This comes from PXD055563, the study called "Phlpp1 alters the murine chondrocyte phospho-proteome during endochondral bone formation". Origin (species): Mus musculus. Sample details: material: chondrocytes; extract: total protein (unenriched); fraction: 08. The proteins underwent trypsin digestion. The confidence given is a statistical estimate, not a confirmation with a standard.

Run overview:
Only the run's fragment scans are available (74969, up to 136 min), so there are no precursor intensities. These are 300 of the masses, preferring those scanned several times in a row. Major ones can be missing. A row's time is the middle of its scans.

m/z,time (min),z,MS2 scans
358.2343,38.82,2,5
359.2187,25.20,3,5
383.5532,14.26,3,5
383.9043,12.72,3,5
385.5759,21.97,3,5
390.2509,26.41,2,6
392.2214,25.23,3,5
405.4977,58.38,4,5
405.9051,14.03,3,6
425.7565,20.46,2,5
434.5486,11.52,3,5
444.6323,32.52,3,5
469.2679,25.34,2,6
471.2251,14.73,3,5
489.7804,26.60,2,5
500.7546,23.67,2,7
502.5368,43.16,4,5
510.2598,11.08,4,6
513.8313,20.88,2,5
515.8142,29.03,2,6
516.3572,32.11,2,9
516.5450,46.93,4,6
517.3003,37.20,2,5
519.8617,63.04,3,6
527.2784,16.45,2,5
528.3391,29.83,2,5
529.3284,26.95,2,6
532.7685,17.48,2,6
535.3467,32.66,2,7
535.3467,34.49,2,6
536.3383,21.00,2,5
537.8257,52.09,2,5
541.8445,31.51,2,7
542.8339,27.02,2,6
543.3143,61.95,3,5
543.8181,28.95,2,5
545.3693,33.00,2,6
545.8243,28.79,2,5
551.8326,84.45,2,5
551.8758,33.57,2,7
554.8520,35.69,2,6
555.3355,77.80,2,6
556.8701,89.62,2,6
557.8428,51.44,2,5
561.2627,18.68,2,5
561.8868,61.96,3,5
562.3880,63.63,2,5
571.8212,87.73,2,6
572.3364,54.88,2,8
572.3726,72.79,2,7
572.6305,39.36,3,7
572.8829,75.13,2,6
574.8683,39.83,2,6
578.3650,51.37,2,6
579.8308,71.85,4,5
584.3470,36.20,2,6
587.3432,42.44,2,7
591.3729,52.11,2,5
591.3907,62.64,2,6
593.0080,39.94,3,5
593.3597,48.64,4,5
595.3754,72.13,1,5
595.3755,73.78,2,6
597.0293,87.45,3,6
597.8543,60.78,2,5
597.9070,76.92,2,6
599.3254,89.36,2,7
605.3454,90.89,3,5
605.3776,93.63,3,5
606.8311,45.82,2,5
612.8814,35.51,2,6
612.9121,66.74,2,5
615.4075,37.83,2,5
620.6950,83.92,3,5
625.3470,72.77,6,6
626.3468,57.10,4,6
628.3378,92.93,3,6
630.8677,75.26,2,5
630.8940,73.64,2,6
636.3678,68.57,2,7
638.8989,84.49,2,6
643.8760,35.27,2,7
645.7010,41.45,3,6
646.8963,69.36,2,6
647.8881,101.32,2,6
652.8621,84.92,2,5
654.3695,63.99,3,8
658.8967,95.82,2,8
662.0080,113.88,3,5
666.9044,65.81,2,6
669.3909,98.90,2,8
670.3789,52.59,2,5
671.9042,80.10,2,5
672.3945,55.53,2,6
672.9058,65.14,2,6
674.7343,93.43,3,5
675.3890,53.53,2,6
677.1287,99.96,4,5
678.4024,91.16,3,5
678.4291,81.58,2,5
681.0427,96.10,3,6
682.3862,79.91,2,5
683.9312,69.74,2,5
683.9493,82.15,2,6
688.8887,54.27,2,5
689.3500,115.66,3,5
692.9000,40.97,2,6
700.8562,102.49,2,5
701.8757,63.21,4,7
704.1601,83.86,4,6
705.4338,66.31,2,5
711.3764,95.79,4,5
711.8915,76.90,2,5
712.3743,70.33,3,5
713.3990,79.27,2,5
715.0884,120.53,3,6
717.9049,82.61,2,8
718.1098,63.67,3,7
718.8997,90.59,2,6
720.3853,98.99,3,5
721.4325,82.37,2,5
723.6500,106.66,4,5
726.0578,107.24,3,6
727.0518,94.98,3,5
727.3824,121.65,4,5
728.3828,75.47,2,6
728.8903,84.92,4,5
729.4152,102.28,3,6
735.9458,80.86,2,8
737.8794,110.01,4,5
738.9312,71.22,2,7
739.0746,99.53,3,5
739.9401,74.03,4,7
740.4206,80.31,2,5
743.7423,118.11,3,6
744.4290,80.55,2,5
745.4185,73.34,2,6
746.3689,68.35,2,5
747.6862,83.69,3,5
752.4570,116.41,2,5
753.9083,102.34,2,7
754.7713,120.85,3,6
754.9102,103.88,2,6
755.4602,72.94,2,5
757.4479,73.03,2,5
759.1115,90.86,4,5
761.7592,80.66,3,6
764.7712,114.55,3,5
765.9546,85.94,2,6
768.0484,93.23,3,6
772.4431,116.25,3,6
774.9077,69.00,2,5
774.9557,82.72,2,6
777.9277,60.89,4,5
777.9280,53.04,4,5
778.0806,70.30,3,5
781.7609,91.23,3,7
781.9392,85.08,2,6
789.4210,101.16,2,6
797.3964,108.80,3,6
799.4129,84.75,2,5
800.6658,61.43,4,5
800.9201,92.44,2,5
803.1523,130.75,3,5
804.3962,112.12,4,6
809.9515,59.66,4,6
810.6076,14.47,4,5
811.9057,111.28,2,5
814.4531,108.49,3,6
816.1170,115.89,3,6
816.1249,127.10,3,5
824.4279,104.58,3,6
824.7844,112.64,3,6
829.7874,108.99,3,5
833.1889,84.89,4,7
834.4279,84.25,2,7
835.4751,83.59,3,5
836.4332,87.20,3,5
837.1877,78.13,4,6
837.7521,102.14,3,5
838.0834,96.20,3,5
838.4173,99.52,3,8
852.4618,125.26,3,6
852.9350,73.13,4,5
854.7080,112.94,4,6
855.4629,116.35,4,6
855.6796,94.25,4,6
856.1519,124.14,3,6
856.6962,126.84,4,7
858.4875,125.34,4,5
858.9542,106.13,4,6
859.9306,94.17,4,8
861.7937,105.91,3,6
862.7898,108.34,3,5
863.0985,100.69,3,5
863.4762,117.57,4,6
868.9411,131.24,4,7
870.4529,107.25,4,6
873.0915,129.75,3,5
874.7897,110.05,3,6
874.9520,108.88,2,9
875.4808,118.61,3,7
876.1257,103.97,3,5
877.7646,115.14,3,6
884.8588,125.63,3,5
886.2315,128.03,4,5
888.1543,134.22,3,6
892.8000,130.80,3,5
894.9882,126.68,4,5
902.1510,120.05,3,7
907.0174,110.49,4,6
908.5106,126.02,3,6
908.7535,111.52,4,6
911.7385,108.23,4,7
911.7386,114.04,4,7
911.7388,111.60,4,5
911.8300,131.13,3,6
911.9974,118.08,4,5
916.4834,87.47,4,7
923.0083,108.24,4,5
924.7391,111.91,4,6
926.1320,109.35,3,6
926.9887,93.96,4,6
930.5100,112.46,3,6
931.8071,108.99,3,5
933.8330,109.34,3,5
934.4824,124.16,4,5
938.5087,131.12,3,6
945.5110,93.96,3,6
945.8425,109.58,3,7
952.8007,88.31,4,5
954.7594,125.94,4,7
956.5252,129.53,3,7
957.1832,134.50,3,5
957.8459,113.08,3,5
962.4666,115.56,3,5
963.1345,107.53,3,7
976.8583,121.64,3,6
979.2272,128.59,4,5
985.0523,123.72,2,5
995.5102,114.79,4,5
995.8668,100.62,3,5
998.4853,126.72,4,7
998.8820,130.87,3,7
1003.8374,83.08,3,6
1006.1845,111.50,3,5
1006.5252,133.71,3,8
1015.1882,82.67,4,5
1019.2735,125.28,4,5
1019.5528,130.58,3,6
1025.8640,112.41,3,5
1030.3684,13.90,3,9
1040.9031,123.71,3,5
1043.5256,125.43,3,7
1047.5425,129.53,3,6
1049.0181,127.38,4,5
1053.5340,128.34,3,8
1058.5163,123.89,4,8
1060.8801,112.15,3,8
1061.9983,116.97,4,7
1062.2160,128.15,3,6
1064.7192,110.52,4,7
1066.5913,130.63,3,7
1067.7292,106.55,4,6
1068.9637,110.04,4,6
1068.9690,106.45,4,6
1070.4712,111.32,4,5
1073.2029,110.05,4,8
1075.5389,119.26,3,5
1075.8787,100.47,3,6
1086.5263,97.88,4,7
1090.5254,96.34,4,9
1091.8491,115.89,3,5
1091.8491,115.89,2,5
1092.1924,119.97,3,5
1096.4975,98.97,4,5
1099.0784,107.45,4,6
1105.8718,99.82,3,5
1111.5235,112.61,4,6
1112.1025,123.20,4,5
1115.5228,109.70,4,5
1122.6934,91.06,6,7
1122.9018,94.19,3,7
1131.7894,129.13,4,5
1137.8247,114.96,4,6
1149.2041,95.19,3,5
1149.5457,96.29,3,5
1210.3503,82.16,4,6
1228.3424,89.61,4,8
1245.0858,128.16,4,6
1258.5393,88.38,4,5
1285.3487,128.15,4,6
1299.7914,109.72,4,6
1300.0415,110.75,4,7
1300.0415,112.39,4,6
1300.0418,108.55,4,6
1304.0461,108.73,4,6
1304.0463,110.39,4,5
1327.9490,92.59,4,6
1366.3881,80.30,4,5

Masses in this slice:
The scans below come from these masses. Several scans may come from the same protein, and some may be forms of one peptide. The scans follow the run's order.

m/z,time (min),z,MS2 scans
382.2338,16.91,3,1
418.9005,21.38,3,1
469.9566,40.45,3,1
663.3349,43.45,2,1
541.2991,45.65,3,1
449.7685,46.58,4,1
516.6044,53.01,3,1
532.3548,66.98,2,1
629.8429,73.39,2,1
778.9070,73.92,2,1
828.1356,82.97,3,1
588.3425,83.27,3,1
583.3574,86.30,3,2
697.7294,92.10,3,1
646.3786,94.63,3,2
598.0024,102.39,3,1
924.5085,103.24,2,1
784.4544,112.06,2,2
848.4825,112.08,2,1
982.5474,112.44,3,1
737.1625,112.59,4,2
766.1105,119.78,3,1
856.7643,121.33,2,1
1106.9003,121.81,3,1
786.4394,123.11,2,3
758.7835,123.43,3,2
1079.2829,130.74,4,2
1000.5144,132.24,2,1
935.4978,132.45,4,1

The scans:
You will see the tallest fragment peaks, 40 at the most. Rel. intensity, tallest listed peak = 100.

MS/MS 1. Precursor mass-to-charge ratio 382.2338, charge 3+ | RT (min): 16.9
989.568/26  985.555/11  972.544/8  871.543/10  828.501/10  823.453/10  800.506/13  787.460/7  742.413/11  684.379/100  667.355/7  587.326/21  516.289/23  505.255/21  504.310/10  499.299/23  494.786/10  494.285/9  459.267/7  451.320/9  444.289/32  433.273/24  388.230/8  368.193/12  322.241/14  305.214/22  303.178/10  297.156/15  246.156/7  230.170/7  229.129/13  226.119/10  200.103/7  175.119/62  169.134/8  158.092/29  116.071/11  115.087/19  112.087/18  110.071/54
Candidates, best first: {"(tmtpro)-RPAGAAAAR": "99%"}
From: THAP domain-containing protein 11 (Thap11, Q9JJD0)
Assigned peaks:
y1 175.119
y2 246.156
y4 388.230
y5 459.267
y6 516.289
y7 587.326
y8 684.379
b6 828.501
y1-NH3 158.092
y2-NH3 229.129
y8-NH3 667.355
a6 800.506
AGA internal 200.103
PAG internal 226.119
PAGA internal 297.156
PAGAA internal 368.193
imm. R-NH3 112.087
intact tag 305.214

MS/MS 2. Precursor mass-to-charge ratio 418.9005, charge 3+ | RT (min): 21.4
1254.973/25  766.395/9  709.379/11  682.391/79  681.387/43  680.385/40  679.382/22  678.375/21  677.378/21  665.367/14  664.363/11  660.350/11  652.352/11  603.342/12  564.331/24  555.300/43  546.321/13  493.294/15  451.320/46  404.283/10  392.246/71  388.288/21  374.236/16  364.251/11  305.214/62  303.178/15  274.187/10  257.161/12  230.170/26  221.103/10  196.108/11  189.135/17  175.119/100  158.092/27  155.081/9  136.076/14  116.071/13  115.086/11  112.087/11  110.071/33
Candidates, best first: {"(tmtpro)-SPGGPGSHVR": "99%"}
From: Tripartite motif-containing protein 3 (Trim3, Q9R1R2)
Assigned peaks:
y1 175.119
y2 274.187
y5 555.300
y6 652.352
y7 709.379
y8 766.395
b1 392.246
b3 546.321
b4 603.342
y1-NH3 158.092
y2-NH3 257.161
a1 364.251
PG internal 155.081
imm. H 110.071
imm. R-NH3 112.087
intact tag 305.214

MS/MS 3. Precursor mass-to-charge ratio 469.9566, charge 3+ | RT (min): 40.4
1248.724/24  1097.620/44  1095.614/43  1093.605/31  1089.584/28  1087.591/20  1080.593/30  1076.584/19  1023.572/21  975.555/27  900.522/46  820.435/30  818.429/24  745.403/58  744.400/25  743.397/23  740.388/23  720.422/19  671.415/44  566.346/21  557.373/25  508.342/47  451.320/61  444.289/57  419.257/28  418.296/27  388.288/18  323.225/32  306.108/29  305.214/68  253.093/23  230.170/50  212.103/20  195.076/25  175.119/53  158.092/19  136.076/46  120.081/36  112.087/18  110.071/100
Candidates, best first: {"(tmtpro)-RLNPDGK(tmtpro)": "98%"}
From: DnaJ homolog subfamily B member 1 (Dnajb1, Q9QYJ3)
Assigned peaks:
y1 451.320
y2 508.342
y4 720.422
b5 900.522
b2-NH3 557.373
b3-NH3 671.415
imm. R-NH3 112.087
intact tag 305.214

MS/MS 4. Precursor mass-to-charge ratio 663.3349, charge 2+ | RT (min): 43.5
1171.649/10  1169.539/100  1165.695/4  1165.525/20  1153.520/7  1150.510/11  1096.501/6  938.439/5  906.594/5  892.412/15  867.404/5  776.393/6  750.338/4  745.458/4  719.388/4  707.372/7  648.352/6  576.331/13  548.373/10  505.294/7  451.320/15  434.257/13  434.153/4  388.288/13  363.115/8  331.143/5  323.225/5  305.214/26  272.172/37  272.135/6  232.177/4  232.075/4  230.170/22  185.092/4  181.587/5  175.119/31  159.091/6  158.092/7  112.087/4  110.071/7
Candidates, best first: {"(tmtpro)-EAAMC(cam)AVNR": "99%"}
From: Nuclear valosin-containing protein-like (Nvl, Q9DBY8)
Assigned peaks:
y1 175.119
y6 750.338
y8 892.412
b1 434.257
b2 505.294
b3 576.331
b4 707.372
b5 867.404
b6 938.439
y1-NH3 158.092
y2-NH3 272.135
C(cam)AV internal 331.143
AMC(cam) internal 363.115
AAMC(cam) internal 434.153
imm. R-NH3 112.087
intact tag 305.214

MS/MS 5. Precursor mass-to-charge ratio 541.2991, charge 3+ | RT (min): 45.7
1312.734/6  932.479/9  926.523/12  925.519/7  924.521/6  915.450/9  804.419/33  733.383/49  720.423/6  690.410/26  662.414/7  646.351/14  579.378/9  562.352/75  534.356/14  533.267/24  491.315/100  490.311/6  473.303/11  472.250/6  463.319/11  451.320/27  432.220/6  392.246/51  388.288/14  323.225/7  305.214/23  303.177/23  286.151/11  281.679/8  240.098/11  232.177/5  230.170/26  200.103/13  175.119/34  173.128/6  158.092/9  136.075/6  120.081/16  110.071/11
Candidates, best first: {"(tmtpro)-SVAQQASLTEQR": "99%"}
From: Rap1 GTPase-GDP dissociation stimulator 1 (Rap1gds1, E9Q912)
Assigned peaks:
y1 175.119
y2 303.177
y3 432.220
y4 533.267
y5 646.351
y6 733.383
y7 804.419
y8 932.479
b1 392.246
b2 491.315
b3 562.352
b4 690.410
y1-NH3 158.092
y2-NH3 286.151
y8-NH3 915.450
b2-H2O 473.303
a2 463.319
a3 534.356
a4 662.414
AQ internal 200.103
intact tag 305.214

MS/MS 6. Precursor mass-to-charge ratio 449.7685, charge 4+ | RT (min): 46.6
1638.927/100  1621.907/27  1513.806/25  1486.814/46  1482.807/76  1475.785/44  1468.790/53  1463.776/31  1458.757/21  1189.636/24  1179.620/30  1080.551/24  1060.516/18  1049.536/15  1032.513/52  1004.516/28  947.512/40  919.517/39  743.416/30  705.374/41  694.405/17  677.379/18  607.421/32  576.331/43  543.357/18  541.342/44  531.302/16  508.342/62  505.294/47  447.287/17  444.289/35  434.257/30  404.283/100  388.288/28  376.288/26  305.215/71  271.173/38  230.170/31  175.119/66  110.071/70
Candidates, best first: {"(tmtpro)-RVEEELEK(tmtpro)R": "90%"}
From: Arginine and glutamate-rich protein 1 (Arglu1, Q3UL36)
Assigned peaks:
y1 175.119
y2 607.421
b5 947.512
b7 1189.636
b2-NH3 543.357
a5 919.517
intact tag 305.215

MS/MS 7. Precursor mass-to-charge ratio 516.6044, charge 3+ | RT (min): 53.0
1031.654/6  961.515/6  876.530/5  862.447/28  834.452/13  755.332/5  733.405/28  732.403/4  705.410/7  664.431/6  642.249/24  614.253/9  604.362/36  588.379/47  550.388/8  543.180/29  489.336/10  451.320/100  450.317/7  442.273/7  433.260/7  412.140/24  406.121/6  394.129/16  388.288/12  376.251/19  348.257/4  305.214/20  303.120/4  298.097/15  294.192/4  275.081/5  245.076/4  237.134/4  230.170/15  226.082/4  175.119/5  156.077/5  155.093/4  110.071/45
Candidates, best first: {"HC(cam)NMVLENVK(tmtpro)": "99%"}
From: Small nuclear ribonucleoprotein Sm D2 (Snrpd2, P62317)
Assigned peaks:
y1 451.320
y2 550.388
y3 664.431
b2 298.097
b3 412.140
b4 543.180
b5 642.249
b6 755.332
b3-H2O 394.129
a5 614.253
C(cam)N internal 275.081
C(cam)NM internal 406.121
imm. H 110.071
intact tag 305.214

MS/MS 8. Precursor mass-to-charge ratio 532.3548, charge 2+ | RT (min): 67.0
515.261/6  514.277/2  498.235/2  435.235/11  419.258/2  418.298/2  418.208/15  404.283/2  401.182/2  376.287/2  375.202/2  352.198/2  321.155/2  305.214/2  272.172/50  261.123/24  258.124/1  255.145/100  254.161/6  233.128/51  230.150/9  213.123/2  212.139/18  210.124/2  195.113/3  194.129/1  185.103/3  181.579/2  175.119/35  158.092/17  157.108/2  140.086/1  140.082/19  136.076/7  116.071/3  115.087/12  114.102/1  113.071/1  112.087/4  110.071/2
Candidates, best first: unknown

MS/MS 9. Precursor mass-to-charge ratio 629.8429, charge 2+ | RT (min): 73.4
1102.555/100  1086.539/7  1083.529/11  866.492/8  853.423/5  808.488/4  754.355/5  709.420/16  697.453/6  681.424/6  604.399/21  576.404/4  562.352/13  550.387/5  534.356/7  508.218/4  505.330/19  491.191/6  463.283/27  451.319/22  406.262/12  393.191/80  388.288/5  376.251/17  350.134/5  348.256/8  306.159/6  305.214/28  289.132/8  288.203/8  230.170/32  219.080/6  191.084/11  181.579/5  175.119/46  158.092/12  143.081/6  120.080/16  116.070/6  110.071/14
Candidates, best first: {"(tmtpro)-TVVFDSMR": "99%"}
From: Superkiller complex protein 2 (Skic2, Q6NZR5)
Assigned peaks:
y1 175.119
y2 306.159
y3 393.191
y4 508.218
y6 754.355
y7 853.423
b1 406.262
b2 505.330
b3 604.399
b5 866.492
y1-NH3 158.092
y2-NH3 289.132
y4-NH3 491.191
a3 576.404
SM-CO internal 191.084
SM internal 219.080
FDS internal 350.134
imm. F 120.080
intact tag 305.214

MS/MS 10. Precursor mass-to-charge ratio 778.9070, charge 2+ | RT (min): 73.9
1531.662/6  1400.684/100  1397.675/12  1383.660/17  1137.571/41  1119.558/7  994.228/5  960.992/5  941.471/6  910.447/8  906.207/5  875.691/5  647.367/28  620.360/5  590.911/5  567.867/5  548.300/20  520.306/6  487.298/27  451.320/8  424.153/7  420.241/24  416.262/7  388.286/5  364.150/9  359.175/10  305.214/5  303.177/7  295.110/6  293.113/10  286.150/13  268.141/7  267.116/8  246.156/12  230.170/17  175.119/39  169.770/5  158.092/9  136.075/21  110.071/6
Candidates, best first: {"(tmtpro)-DQVMYEALQR": "99%"}
From: Nuclear valosin-containing protein-like (Nvl, Q9DBY8)
Assigned peaks:
y1 175.119
y2 303.177
y3 416.262
y4 487.298
y7 910.447
y9 1137.571
b1 420.241
b2 548.300
b3 647.367
b5 941.471
y1-NH3 158.092
y2-NH3 286.150
y9-H2O 1119.558
a2 520.306
MY-CO internal 267.116
YE internal 293.113
MY internal 295.110
QVM internal 359.175
YEA internal 364.150
MYE internal 424.153
imm. Y 136.075
intact tag 305.214

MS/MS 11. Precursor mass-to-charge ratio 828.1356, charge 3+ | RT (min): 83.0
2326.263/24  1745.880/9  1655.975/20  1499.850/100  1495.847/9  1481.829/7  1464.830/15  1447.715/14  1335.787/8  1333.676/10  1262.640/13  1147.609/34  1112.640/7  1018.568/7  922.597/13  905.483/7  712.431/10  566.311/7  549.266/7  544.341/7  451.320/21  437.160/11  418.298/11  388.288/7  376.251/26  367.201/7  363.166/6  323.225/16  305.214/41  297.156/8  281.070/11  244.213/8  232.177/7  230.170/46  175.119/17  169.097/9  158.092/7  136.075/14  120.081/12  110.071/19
Candidates, best first: {"(tmtpro)-K(tmtpro)GQLNADEISLRPAQSF": "99%"}
From: Eukaryotic translation initiation factor 4 gamma 2 (Eif4g2, Q62448)
Assigned peaks:
y5 549.266
y8 905.483
y9 1018.568
y10 1147.609
y11 1262.640
y12 1333.676
y13 1447.715
y16 1745.880
b3 922.597
b7 1335.787
b8 1464.830
y3-H2O 363.166
PAQ internal 297.156
imm. F 120.081
intact tag 305.214

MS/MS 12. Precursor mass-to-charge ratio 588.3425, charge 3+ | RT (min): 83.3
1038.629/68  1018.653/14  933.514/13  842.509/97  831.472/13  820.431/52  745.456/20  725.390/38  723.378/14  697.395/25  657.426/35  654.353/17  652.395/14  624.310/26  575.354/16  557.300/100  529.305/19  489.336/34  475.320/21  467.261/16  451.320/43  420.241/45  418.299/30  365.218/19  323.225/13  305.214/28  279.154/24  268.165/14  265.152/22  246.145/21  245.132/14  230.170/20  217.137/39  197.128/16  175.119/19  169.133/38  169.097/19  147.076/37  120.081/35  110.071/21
Candidates, best first: {"(tmtpro)-DHPAPVPGLLSLSR": "99%"}
From: Superkiller complex protein 2 (Skic2, Q6NZR5)
Assigned peaks:
y1 175.119
y5 575.354
y7 745.456
y8 842.509
y10 1038.629
b1 420.241
b2 557.300
b2++ 279.154
b3 654.353
b4 725.390
a2 529.305
a4 697.395
PA internal 169.097
PV-CO internal 169.133
PV internal 197.128
APV internal 268.165
PAPV internal 365.218
imm. H 110.071
intact tag 305.214

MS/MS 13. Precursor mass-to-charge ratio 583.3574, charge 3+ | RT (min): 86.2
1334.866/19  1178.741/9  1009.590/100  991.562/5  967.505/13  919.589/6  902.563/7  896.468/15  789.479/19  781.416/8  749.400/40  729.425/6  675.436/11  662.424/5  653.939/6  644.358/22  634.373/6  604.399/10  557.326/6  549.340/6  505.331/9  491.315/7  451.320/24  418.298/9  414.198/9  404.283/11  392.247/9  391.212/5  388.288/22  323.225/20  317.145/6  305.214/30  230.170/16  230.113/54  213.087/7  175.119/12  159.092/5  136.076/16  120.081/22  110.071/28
Candidates, best first: {"(tmtpro)-VSLANLK(tmtpro)PSPN": "99%"}
From: Large ribosomal subunit protein uL15m (Mrpl15, Q9CPR5)
Assigned peaks:
y2 230.113
y3 317.145
y4 414.198
b1 404.283
b2 491.315
b3 604.399
b4 675.436
b5 789.479
b6 902.563
b7 1334.866
y2-NH3 213.087
intact tag 305.214

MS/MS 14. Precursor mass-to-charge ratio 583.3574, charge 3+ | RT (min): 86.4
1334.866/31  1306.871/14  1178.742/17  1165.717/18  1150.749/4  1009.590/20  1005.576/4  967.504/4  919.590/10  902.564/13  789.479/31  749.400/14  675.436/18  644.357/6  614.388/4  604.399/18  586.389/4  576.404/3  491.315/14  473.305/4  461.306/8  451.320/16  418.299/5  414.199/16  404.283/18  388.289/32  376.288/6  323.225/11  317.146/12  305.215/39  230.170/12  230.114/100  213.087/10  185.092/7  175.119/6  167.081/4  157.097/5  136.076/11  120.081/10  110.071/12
Same precursor as scan 13 and at about the same time. The peaks in common include scan 13's b3, b4, b5, b6, b7, y2, y3 and y4.
Candidates, best first: {"(tmtpro)-VSLANLK(tmtpro)PSPN": "99%"}
From: Large ribosomal subunit protein uL15m (Mrpl15, Q9CPR5)
Assigned peaks:
y2 230.114
y3 317.146
y4 414.199
b1 404.283
b2 491.315
b3 604.399
b4 675.436
b5 789.479
b6 902.564
b7 1334.866
y2-NH3 213.087
b2-H2O 473.305
b3-H2O 586.389
a1 376.288
a3 576.404
a7 1306.871
PS-CO internal 157.097
PS-H2O internal 167.081
PS internal 185.092
intact tag 305.215

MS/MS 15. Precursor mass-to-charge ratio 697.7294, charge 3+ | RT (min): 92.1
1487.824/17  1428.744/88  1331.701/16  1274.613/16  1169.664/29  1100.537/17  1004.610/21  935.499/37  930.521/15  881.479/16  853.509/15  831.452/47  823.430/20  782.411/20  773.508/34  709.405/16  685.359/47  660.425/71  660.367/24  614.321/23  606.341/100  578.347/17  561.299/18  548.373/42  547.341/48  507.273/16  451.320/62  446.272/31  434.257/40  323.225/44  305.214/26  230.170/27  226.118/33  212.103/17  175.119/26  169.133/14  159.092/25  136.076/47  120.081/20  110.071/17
Candidates, best first: {"(tmtpro)-DSVPQVLLPEEEK(tmtpro)": "99%"}
From: Rho guanine nucleotide exchange factor 6 (Arhgef6, Q8K4I3)
Assigned peaks:
y1 451.320
y3 709.405
y5 935.499
b2 507.273
b3 606.341
b5 831.452
b6 930.521
a3 578.347
intact tag 305.214

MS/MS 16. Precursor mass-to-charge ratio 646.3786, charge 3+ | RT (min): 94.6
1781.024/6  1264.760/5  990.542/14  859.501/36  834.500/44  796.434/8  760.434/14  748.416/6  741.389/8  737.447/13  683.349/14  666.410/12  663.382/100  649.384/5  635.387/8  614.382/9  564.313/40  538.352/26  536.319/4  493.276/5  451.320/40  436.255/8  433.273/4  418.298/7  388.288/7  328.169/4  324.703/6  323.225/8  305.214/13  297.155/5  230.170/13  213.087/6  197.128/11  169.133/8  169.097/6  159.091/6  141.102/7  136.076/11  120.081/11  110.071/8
Candidates, best first: {"(tmtpro)-MGAVPVMIPAQSK(tmtpro)": "99%"}
From: Coxsackievirus and adenovirus receptor homolog (Cxadr, P97792)
Assigned peaks:
y1 451.320
y2 538.352
y3 666.410
y4 737.447
y5 834.500
b1 436.255
b2 493.276
b3 564.313
b4 663.382
b5 760.434
b6 859.501
b7 990.542
y3-NH3 649.384
y3-H2O++ 324.703
a3 536.319
a4 635.387
PA-CO internal 141.102
PA internal 169.097
VP-CO internal 169.133
VP internal 197.128
PAQ internal 297.155
PVM internal 328.169
intact tag 305.214

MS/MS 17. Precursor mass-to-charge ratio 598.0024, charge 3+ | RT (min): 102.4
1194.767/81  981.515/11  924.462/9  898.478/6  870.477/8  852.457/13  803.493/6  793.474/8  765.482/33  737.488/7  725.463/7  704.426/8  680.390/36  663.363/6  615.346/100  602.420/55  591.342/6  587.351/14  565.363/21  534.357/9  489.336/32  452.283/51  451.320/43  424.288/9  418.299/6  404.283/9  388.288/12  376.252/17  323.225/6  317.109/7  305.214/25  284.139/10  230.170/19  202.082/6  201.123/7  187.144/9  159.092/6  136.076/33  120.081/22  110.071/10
Candidates, best first: {"(tmtpro)-FYPWTIDNK(tmtpro)": "99%"}
From: Alpha- and gamma-adaptin-binding protein p34 (Aagab, Q8R2R3)
Assigned peaks:
y1 451.320
y2 565.363
y3 680.390
y4 793.474
b1 452.283
b2 615.346
b4 898.478
y3-NH3 663.363
b5-H2O 981.515
a1 424.288
a2 587.351
PW internal 284.139
imm. F 120.081
imm. Y 136.076
imm. W 159.092
intact tag 305.214

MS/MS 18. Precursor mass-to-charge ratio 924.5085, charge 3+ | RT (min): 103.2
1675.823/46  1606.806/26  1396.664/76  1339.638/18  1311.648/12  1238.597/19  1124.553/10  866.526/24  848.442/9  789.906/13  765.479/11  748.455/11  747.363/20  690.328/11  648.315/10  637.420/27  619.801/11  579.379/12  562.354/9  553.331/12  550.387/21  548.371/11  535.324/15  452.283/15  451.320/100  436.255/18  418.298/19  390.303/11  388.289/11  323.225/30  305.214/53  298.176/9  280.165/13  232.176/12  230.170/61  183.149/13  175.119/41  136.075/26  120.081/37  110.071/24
Candidates, best first: {"(tmtpro)-REEEEFNTGPLSVLTQSVK(tmtpro)": "99%"}
From: Small nuclear ribonucleoprotein Sm D2 (Snrpd2, P62317)
Assigned peaks:
y1 451.320
y2 550.387
y3 637.420
y4 765.479
y5 866.526
b4 848.442
b6 1124.553
b7 1238.597
b7++ 619.801
b8 1339.638
b9 1396.664
b10++ 747.363
b11 1606.806
y4-NH3 748.455
b9-NH3++ 690.328
b12-H2O 1675.823
a8 1311.648
PLS-H2O internal 280.165
PLS internal 298.176
imm. F 120.081
intact tag 305.214

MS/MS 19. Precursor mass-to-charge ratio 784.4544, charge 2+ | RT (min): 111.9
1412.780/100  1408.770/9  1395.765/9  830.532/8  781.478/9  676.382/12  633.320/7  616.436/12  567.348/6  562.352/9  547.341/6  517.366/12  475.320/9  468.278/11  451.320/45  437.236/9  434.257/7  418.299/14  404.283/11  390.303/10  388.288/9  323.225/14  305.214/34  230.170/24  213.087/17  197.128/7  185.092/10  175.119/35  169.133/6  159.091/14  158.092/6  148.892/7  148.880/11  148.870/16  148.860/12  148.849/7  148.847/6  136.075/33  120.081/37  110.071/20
Candidates, best first: {"(tmtpro)-YVTLLQELER": "70%", "another sequence or form": "30%"}
From: Rho guanine nucleotide exchange factor 6 (Arhgef6, Q8K4I3), if the peptide is right
Assigned peaks:
y1 175.119
b1 468.278
b2 567.348
b4 781.478
y1-NH3 158.092
imm. Y 136.075
intact tag 305.214

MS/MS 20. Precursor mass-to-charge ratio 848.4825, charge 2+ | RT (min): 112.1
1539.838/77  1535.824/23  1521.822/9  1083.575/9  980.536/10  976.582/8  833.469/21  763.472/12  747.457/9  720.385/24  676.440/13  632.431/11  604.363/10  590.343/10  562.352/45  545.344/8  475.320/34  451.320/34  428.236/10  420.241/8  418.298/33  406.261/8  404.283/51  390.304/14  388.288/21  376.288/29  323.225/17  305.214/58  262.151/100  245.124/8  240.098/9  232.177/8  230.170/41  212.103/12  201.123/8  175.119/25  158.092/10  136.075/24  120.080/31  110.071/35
Candidates, best first: {"(tmtpro)-TQGELFLLLDSR": "99%"}
From: Superkiller complex protein 2 (Skic2, Q6NZR5)
Assigned peaks:
y1 175.119
y2 262.151
y8 976.582
b1 406.261
b4 720.385
b5 833.469
b6 980.536
y1-NH3 158.092
y2-NH3 245.124
imm. F 120.080
intact tag 305.214

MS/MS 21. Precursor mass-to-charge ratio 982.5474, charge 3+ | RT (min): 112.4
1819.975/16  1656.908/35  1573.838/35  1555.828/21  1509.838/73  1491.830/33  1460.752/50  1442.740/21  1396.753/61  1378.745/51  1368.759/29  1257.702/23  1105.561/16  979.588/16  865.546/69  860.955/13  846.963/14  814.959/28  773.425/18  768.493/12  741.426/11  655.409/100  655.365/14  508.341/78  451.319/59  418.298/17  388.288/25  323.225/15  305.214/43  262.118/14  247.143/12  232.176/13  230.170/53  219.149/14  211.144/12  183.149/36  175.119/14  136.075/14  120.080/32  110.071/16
Candidates, best first: {"(tmtpro)-DK(tmtpro)ETGM(ox)SSLFVFNPIFGK(tmtpro)": "99%"}
From: ER membrane protein complex subunit 1 (Emc1, Q8C7X2)
Assigned peaks:
y1 451.319
y2 508.341
y3 655.409
y4 768.493
y5 865.546
y6 979.588
b8 1460.752
b9 1573.838
b10++ 860.955
b11 1819.975
b8-CH4SO 1396.753
b8-H2O 1442.740
b9-CH4SO 1509.838
b9-H2O 1555.828
b10-CH4SO 1656.908
PI-CO internal 183.149
PI internal 211.144
FV-CO internal 219.149
FV internal 247.143
FN internal 262.118
imm. F 120.080
intact tag 305.214

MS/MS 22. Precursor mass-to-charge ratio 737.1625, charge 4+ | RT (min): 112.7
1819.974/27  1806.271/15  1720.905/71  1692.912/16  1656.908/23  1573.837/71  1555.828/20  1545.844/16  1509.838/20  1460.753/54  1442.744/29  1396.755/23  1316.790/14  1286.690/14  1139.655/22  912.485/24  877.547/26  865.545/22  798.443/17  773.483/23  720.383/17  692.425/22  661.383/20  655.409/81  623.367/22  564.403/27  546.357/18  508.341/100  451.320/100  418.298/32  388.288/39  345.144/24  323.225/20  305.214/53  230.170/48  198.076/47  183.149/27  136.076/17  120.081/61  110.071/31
The same neutral mass as scan 21, in a different charge state and at about the same time. Recurring here: that scan's b8, b9, b11, y1, y2, y3 and y5.
Candidates, best first: {"(tmtpro)-DK(tmtpro)ETGM(ox)SSLFVFNPIFGK(tmtpro)": "99%"}
From: ER membrane protein complex subunit 1 (Emc1, Q8C7X2)
Assigned peaks:
y1 451.320
y2 508.341
y3 655.409
y5 865.545
b5 1139.655
b6 1286.690
b8 1460.753
b9 1573.837
b10 1720.905
b11 1819.974
b8-CH4SO 1396.755
b8-H2O 1442.744
b9-CH4SO 1509.838
b9-H2O 1555.828
b10-CH4SO 1656.908
a9 1545.844
a10 1692.912
imm. F 120.081
intact tag 305.214

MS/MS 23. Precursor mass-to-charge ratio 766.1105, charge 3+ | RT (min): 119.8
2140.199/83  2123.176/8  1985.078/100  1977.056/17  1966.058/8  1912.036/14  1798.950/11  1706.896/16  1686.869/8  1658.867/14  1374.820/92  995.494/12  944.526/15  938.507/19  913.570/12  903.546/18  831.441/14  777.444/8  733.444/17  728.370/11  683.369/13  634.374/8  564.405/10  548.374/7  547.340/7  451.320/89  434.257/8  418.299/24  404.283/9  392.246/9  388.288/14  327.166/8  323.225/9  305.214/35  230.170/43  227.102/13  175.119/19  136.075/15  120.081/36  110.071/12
Candidates, best first: not identified

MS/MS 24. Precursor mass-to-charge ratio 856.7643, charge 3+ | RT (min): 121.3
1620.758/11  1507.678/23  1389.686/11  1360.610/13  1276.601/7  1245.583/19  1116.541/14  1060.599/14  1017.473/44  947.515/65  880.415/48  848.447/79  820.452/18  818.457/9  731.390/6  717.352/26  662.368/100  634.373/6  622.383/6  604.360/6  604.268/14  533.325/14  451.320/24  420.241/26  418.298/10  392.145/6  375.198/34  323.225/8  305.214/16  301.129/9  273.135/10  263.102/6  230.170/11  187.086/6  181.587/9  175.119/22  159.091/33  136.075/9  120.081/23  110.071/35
Candidates, best first: {"(tmtpro)-DLEWVIFDEVHYINDAER as its M+1 isotope": "99%"}
From: Superkiller complex protein 2 (Skic2, Q6NZR5)
Assigned peaks:
y1 175.119
y3 375.198
y5 604.268
y6 717.352
y7 880.415
y8 1017.473
y9 1116.541
y10 1245.583
y11 1360.610
y12 1507.678
y13 1620.758
b1 420.241
b2 533.325
b3 662.368
b4 848.447
b5 947.515
b6 1060.599
a3 634.373
a4 820.452
FD internal 263.102
HY-CO internal 273.135
HY internal 301.129
FDE internal 392.145
imm. H 110.071
imm. F 120.081
imm. Y 136.075
imm. W 159.091
intact tag 305.214

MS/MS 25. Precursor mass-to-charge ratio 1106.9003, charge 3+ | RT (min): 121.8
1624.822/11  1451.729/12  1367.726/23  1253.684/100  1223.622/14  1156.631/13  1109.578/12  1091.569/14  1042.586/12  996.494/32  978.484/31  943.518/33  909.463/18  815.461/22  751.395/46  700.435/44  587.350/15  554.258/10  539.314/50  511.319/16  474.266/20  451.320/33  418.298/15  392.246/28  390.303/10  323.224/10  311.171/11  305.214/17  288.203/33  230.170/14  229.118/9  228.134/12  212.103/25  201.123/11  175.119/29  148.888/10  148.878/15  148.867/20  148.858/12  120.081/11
Candidates, best first: {"(tmtpro)-SFPDTGSLNLDLEEQNPNVQDILGELR as its M+1 isotope": "99%"}
From: Negative elongation factor A (Nelfa, Q8BG30)
Assigned peaks:
y1 175.119
y2 288.203
y4 474.266
y5 587.350
y6 700.435
y7 815.461
y8 943.518
y9 1042.586
y10 1156.631
y11 1253.684
y12 1367.726
y14 1624.822
b1 392.246
b2 539.314
b4 751.395
b6 909.463
b7 996.494
b8 1109.578
b9 1223.622
b11 1451.729
b7-H2O 978.484
b8-H2O 1091.569
a2 511.319
SL internal 201.123
NP internal 212.103
LN internal 228.134
LD internal 229.118
PNV internal 311.171
PNVQD internal 554.258
imm. F 120.081
intact tag 305.214

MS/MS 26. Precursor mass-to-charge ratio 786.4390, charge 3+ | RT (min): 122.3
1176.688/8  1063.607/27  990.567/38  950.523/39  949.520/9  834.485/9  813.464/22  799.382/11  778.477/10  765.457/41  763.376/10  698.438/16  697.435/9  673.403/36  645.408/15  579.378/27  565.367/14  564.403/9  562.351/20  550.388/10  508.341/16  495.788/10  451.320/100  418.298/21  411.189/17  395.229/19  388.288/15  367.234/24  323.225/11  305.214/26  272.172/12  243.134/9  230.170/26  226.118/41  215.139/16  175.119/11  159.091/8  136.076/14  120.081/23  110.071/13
Candidates, best first: {"EIADLGEALATAVIPQWQK(tmtpro)": "90%"}
From: Alanine--tRNA ligase, cytoplasmic (Aars1, Q8BGQ7)
Assigned peaks:
y1 451.320
y2 579.378
y3 765.457
y5 990.567
y5++ 495.788
b2 243.134
b8 799.382
y2-NH3 562.351
b4-H2O 411.189
a2 215.139
imm. W 159.091
intact tag 305.214

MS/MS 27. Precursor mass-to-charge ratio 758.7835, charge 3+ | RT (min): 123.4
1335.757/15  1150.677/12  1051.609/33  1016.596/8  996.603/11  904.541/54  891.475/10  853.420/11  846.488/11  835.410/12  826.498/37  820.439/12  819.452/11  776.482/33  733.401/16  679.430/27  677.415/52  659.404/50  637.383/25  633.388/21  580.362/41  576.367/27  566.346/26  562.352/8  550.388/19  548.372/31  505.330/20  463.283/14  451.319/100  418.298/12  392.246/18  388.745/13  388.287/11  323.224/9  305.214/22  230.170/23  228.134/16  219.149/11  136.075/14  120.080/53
Candidates, best first: {"(tmtpro)-SALTVQFVQGIFVEK(tmtpro)": "99%"}
From: Ras-related protein Rap-1A (Rap1a, P62835) (or a close relative)
Assigned peaks:
y1 451.319
y2 580.362
y3 679.430
y4 826.498
y6 996.603
b1 392.246
b2 463.283
b3 576.367
b4 677.415
b5 776.482
b6 904.541
b7 1051.609
b8 1150.677
b10 1335.757
y2-H2O 562.352
b4-H2O 659.404
a3 548.372
VQ internal 228.134
imm. F 120.080
intact tag 305.214

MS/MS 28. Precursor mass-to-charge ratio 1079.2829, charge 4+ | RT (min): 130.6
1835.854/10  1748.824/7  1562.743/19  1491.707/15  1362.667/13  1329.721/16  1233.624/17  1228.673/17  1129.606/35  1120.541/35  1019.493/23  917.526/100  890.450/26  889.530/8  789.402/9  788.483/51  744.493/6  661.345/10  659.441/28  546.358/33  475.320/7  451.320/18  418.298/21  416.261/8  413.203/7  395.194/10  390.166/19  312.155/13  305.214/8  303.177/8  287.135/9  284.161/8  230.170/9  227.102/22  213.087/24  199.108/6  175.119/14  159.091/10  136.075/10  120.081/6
Candidates, best first: {"(tmtpro)-LGALEEPDVTGQLADLPEYYSWAEELTETQNMIQR": "99%"}
From: Superkiller complex protein 2 (Skic2, Q6NZR5)
Assigned peaks:
y1 175.119
y2 303.177
y3 416.261
y5 661.345
y6 789.402
y7 890.450
y8 1019.493
y9 1120.541
y10 1233.624
y11 1362.667
y12 1491.707
y13 1562.743
y14 1748.824
y15 1835.854
b1 418.298
b2 475.320
b3 546.358
b4 659.441
b5 788.483
b6 917.526
b8 1129.606
b9 1228.673
b10 1329.721
a6 889.530
EP-CO internal 199.108
PD internal 213.087
EP internal 227.102
TGQ internal 287.135
PDV internal 312.155
PEY internal 390.166
PDVT internal 413.203
imm. Y 136.075
imm. W 159.091
intact tag 305.214

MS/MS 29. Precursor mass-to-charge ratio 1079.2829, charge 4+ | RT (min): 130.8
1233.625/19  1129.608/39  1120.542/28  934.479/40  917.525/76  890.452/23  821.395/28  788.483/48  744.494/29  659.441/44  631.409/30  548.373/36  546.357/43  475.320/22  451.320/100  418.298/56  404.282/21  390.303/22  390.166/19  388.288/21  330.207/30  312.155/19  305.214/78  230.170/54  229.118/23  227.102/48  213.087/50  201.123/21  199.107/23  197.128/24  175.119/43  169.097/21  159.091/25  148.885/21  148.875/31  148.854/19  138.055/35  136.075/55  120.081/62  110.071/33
Same precursor as scan 28 and at about the same time. Shared peaks include that scan's b4, b5, b6, b8, y1, y7, y9 and y10.
Candidates, best first: {"(tmtpro)-LGALEEPDVTGQLADLPEYYSWAEELTETQNMIQR": "90%"}
From: Superkiller complex protein 2 (Skic2, Q6NZR5)
Assigned peaks:
y1 175.119
y7 890.452
y9 1120.542
y10 1233.625
b1 418.298
b2 475.320
b3 546.357
b4 659.441
b5 788.483
b6 917.525
b8 1129.608
a1 390.303
PDV internal 312.155
PEY internal 390.166
imm. Y 136.075
imm. W 159.091
intact tag 305.214

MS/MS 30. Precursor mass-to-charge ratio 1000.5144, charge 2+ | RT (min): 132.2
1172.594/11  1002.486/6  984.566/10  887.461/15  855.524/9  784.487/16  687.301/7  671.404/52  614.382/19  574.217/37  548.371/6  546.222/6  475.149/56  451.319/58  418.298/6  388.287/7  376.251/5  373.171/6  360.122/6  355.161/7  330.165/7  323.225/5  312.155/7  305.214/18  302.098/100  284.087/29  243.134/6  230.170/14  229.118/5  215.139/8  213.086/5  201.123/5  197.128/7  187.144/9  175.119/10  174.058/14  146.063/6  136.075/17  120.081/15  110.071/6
Candidates, best first: {"(ac)-MEGDVLDTLEALGYK(tmtpro)": "99%"}
From: Protein FAM98B (Fam98b, Q80VD1)
Assigned peaks:
y1 451.319
y2 614.382
y3 671.404
y4 784.487
y5 855.524
y6 984.566
b1 174.058
b3 360.122
b4 475.149
b5 574.217
b6 687.301
a1 146.063
a5 546.222
TL-CO internal 187.144
TL-H2O internal 197.128
LD-CO internal 201.123
TL internal 215.139
LD internal 229.118
LE internal 243.134
EGD-H2O internal 284.087
EGD internal 302.098
LDT-H2O internal 312.155
LDT internal 330.165
imm. Y 136.075
intact tag 305.214

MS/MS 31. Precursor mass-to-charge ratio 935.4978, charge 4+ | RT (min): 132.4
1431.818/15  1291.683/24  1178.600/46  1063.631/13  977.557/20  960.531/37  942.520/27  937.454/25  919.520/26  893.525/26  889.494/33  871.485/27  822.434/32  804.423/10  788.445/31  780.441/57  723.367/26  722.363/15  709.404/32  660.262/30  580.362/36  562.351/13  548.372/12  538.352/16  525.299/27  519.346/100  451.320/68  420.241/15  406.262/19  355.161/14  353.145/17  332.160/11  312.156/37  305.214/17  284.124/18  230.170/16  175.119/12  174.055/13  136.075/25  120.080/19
Candidates, best first: {"(tmtpro)-TIPGDTAW(diox)LLYDTYGFPVDLTGLIAEEK(tmtpro)": "40%", "another sequence or form": "60%"}
From: Alanine--tRNA ligase, cytoplasmic (Aars1, Q8BGQ7), if the peptide is right
Assigned peaks:
y1 451.320
y2 580.362
y3 709.404
y4 780.441
y5 893.525
y7 1063.631
b1 406.262
b2 519.346
b5 788.445
b6 889.494
b7 960.531
b8 1178.600
b9 1291.683
y2-H2O 562.351
b6-H2O 871.485
b7-H2O 942.520
PVD internal 312.156
W(diox)L internal 332.160
PGDTAW(diox) internal 660.262
imm. F 120.080
imm. Y 136.075
intact tag 305.214

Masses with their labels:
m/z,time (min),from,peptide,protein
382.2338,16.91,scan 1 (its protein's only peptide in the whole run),(tmtpro)-RPAGAAAAR,Thap11 (rests on one peptide)
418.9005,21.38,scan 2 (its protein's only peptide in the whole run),(tmtpro)-SPGGPGSHVR,Trim3 (rests on one peptide)
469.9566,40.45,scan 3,(tmtpro)-RLNPDGK(tmtpro),Dnajb1
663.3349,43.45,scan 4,(tmtpro)-EAAMC(cam)AVNR,Nvl
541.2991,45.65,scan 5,(tmtpro)-SVAQQASLTEQR,Rap1gds1
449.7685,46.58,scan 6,(tmtpro)-RVEEELEK(tmtpro)R,Arglu1
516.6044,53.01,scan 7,HC(cam)NMVLENVK(tmtpro),Snrpd2
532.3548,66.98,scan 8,not assigned,-
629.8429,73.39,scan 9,(tmtpro)-TVVFDSMR,Skic2
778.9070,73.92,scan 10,(tmtpro)-DQVMYEALQR,Nvl
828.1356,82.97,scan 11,(tmtpro)-K(tmtpro)GQLNADEISLRPAQSF,Eif4g2
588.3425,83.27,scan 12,(tmtpro)-DHPAPVPGLLSLSR,Skic2
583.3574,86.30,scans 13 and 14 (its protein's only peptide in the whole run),(tmtpro)-VSLANLK(tmtpro)PSPN,Mrpl15 (rests on one peptide)
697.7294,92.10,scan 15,(tmtpro)-DSVPQVLLPEEEK(tmtpro),Arhgef6
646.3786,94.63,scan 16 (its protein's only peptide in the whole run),(tmtpro)-MGAVPVMIPAQSK(tmtpro),Cxadr (rests on one peptide)
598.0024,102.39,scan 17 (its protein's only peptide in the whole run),(tmtpro)-FYPWTIDNK(tmtpro),Aagab (rests on one peptide)
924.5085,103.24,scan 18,(tmtpro)-REEEEFNTGPLSVLTQSVK(tmtpro),Snrpd2
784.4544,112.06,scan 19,(tmtpro)-YVTLLQELER (uncertain),"Arhgef6, if the peptide is right"
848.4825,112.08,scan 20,(tmtpro)-TQGELFLLLDSR,Skic2
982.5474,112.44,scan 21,(tmtpro)-DK(tmtpro)ETGM(ox)SSLFVFNPIFGK(tmtpro),Emc1
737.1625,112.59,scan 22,(tmtpro)-DK(tmtpro)ETGM(ox)SSLFVFNPIFGK(tmtpro),Emc1
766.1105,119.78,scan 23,not assigned,-
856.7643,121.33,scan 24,(tmtpro)-DLEWVIFDEVHYINDAER as its M+1 isotope,Skic2
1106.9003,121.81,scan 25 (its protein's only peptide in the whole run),(tmtpro)-SFPDTGSLNLDLEEQNPNVQDILGELR as its M+1 isotope,Nelfa (rests on one peptide)
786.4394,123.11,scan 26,EIADLGEALATAVIPQWQK(tmtpro),Aars1
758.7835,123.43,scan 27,(tmtpro)-SALTVQFVQGIFVEK(tmtpro),Rap1a (or a close relative)
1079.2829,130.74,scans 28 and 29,(tmtpro)-LGALEEPDVTGQLADLPEYYSWAEELTETQNMIQR,Skic2
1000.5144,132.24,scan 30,(ac)-MEGDVLDTLEALGYK(tmtpro),Fam98b
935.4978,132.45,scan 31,(tmtpro)-TIPGDTAW(diox)LLYDTYGFPVDLTGLIAEEK(tmtpro) (only a guess),"Aars1, if the peptide is right"

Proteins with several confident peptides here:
- Scans 4 and 10: 2 peptides of Nuclear valosin-containing protein-like (Nvl, Q9DBY8). These scans cover residues 479-487 and 842-851 of its 855 residues.
- Scans 7 and 18: 2 peptides of Small nuclear ribonucleoprotein Sm D2 (Snrpd2, P62317). These scans cover residues 19-37 and 62-71 of its 118 residues.
- Scans 9, 12, 20, 24, 28 and 29: 5 peptides of Superkiller complex protein 2 (Skic2, Q6NZR5). These scans cover residues 200-213, 413-430, 496-507, 672-679 and 790-824 of its 1244 residues.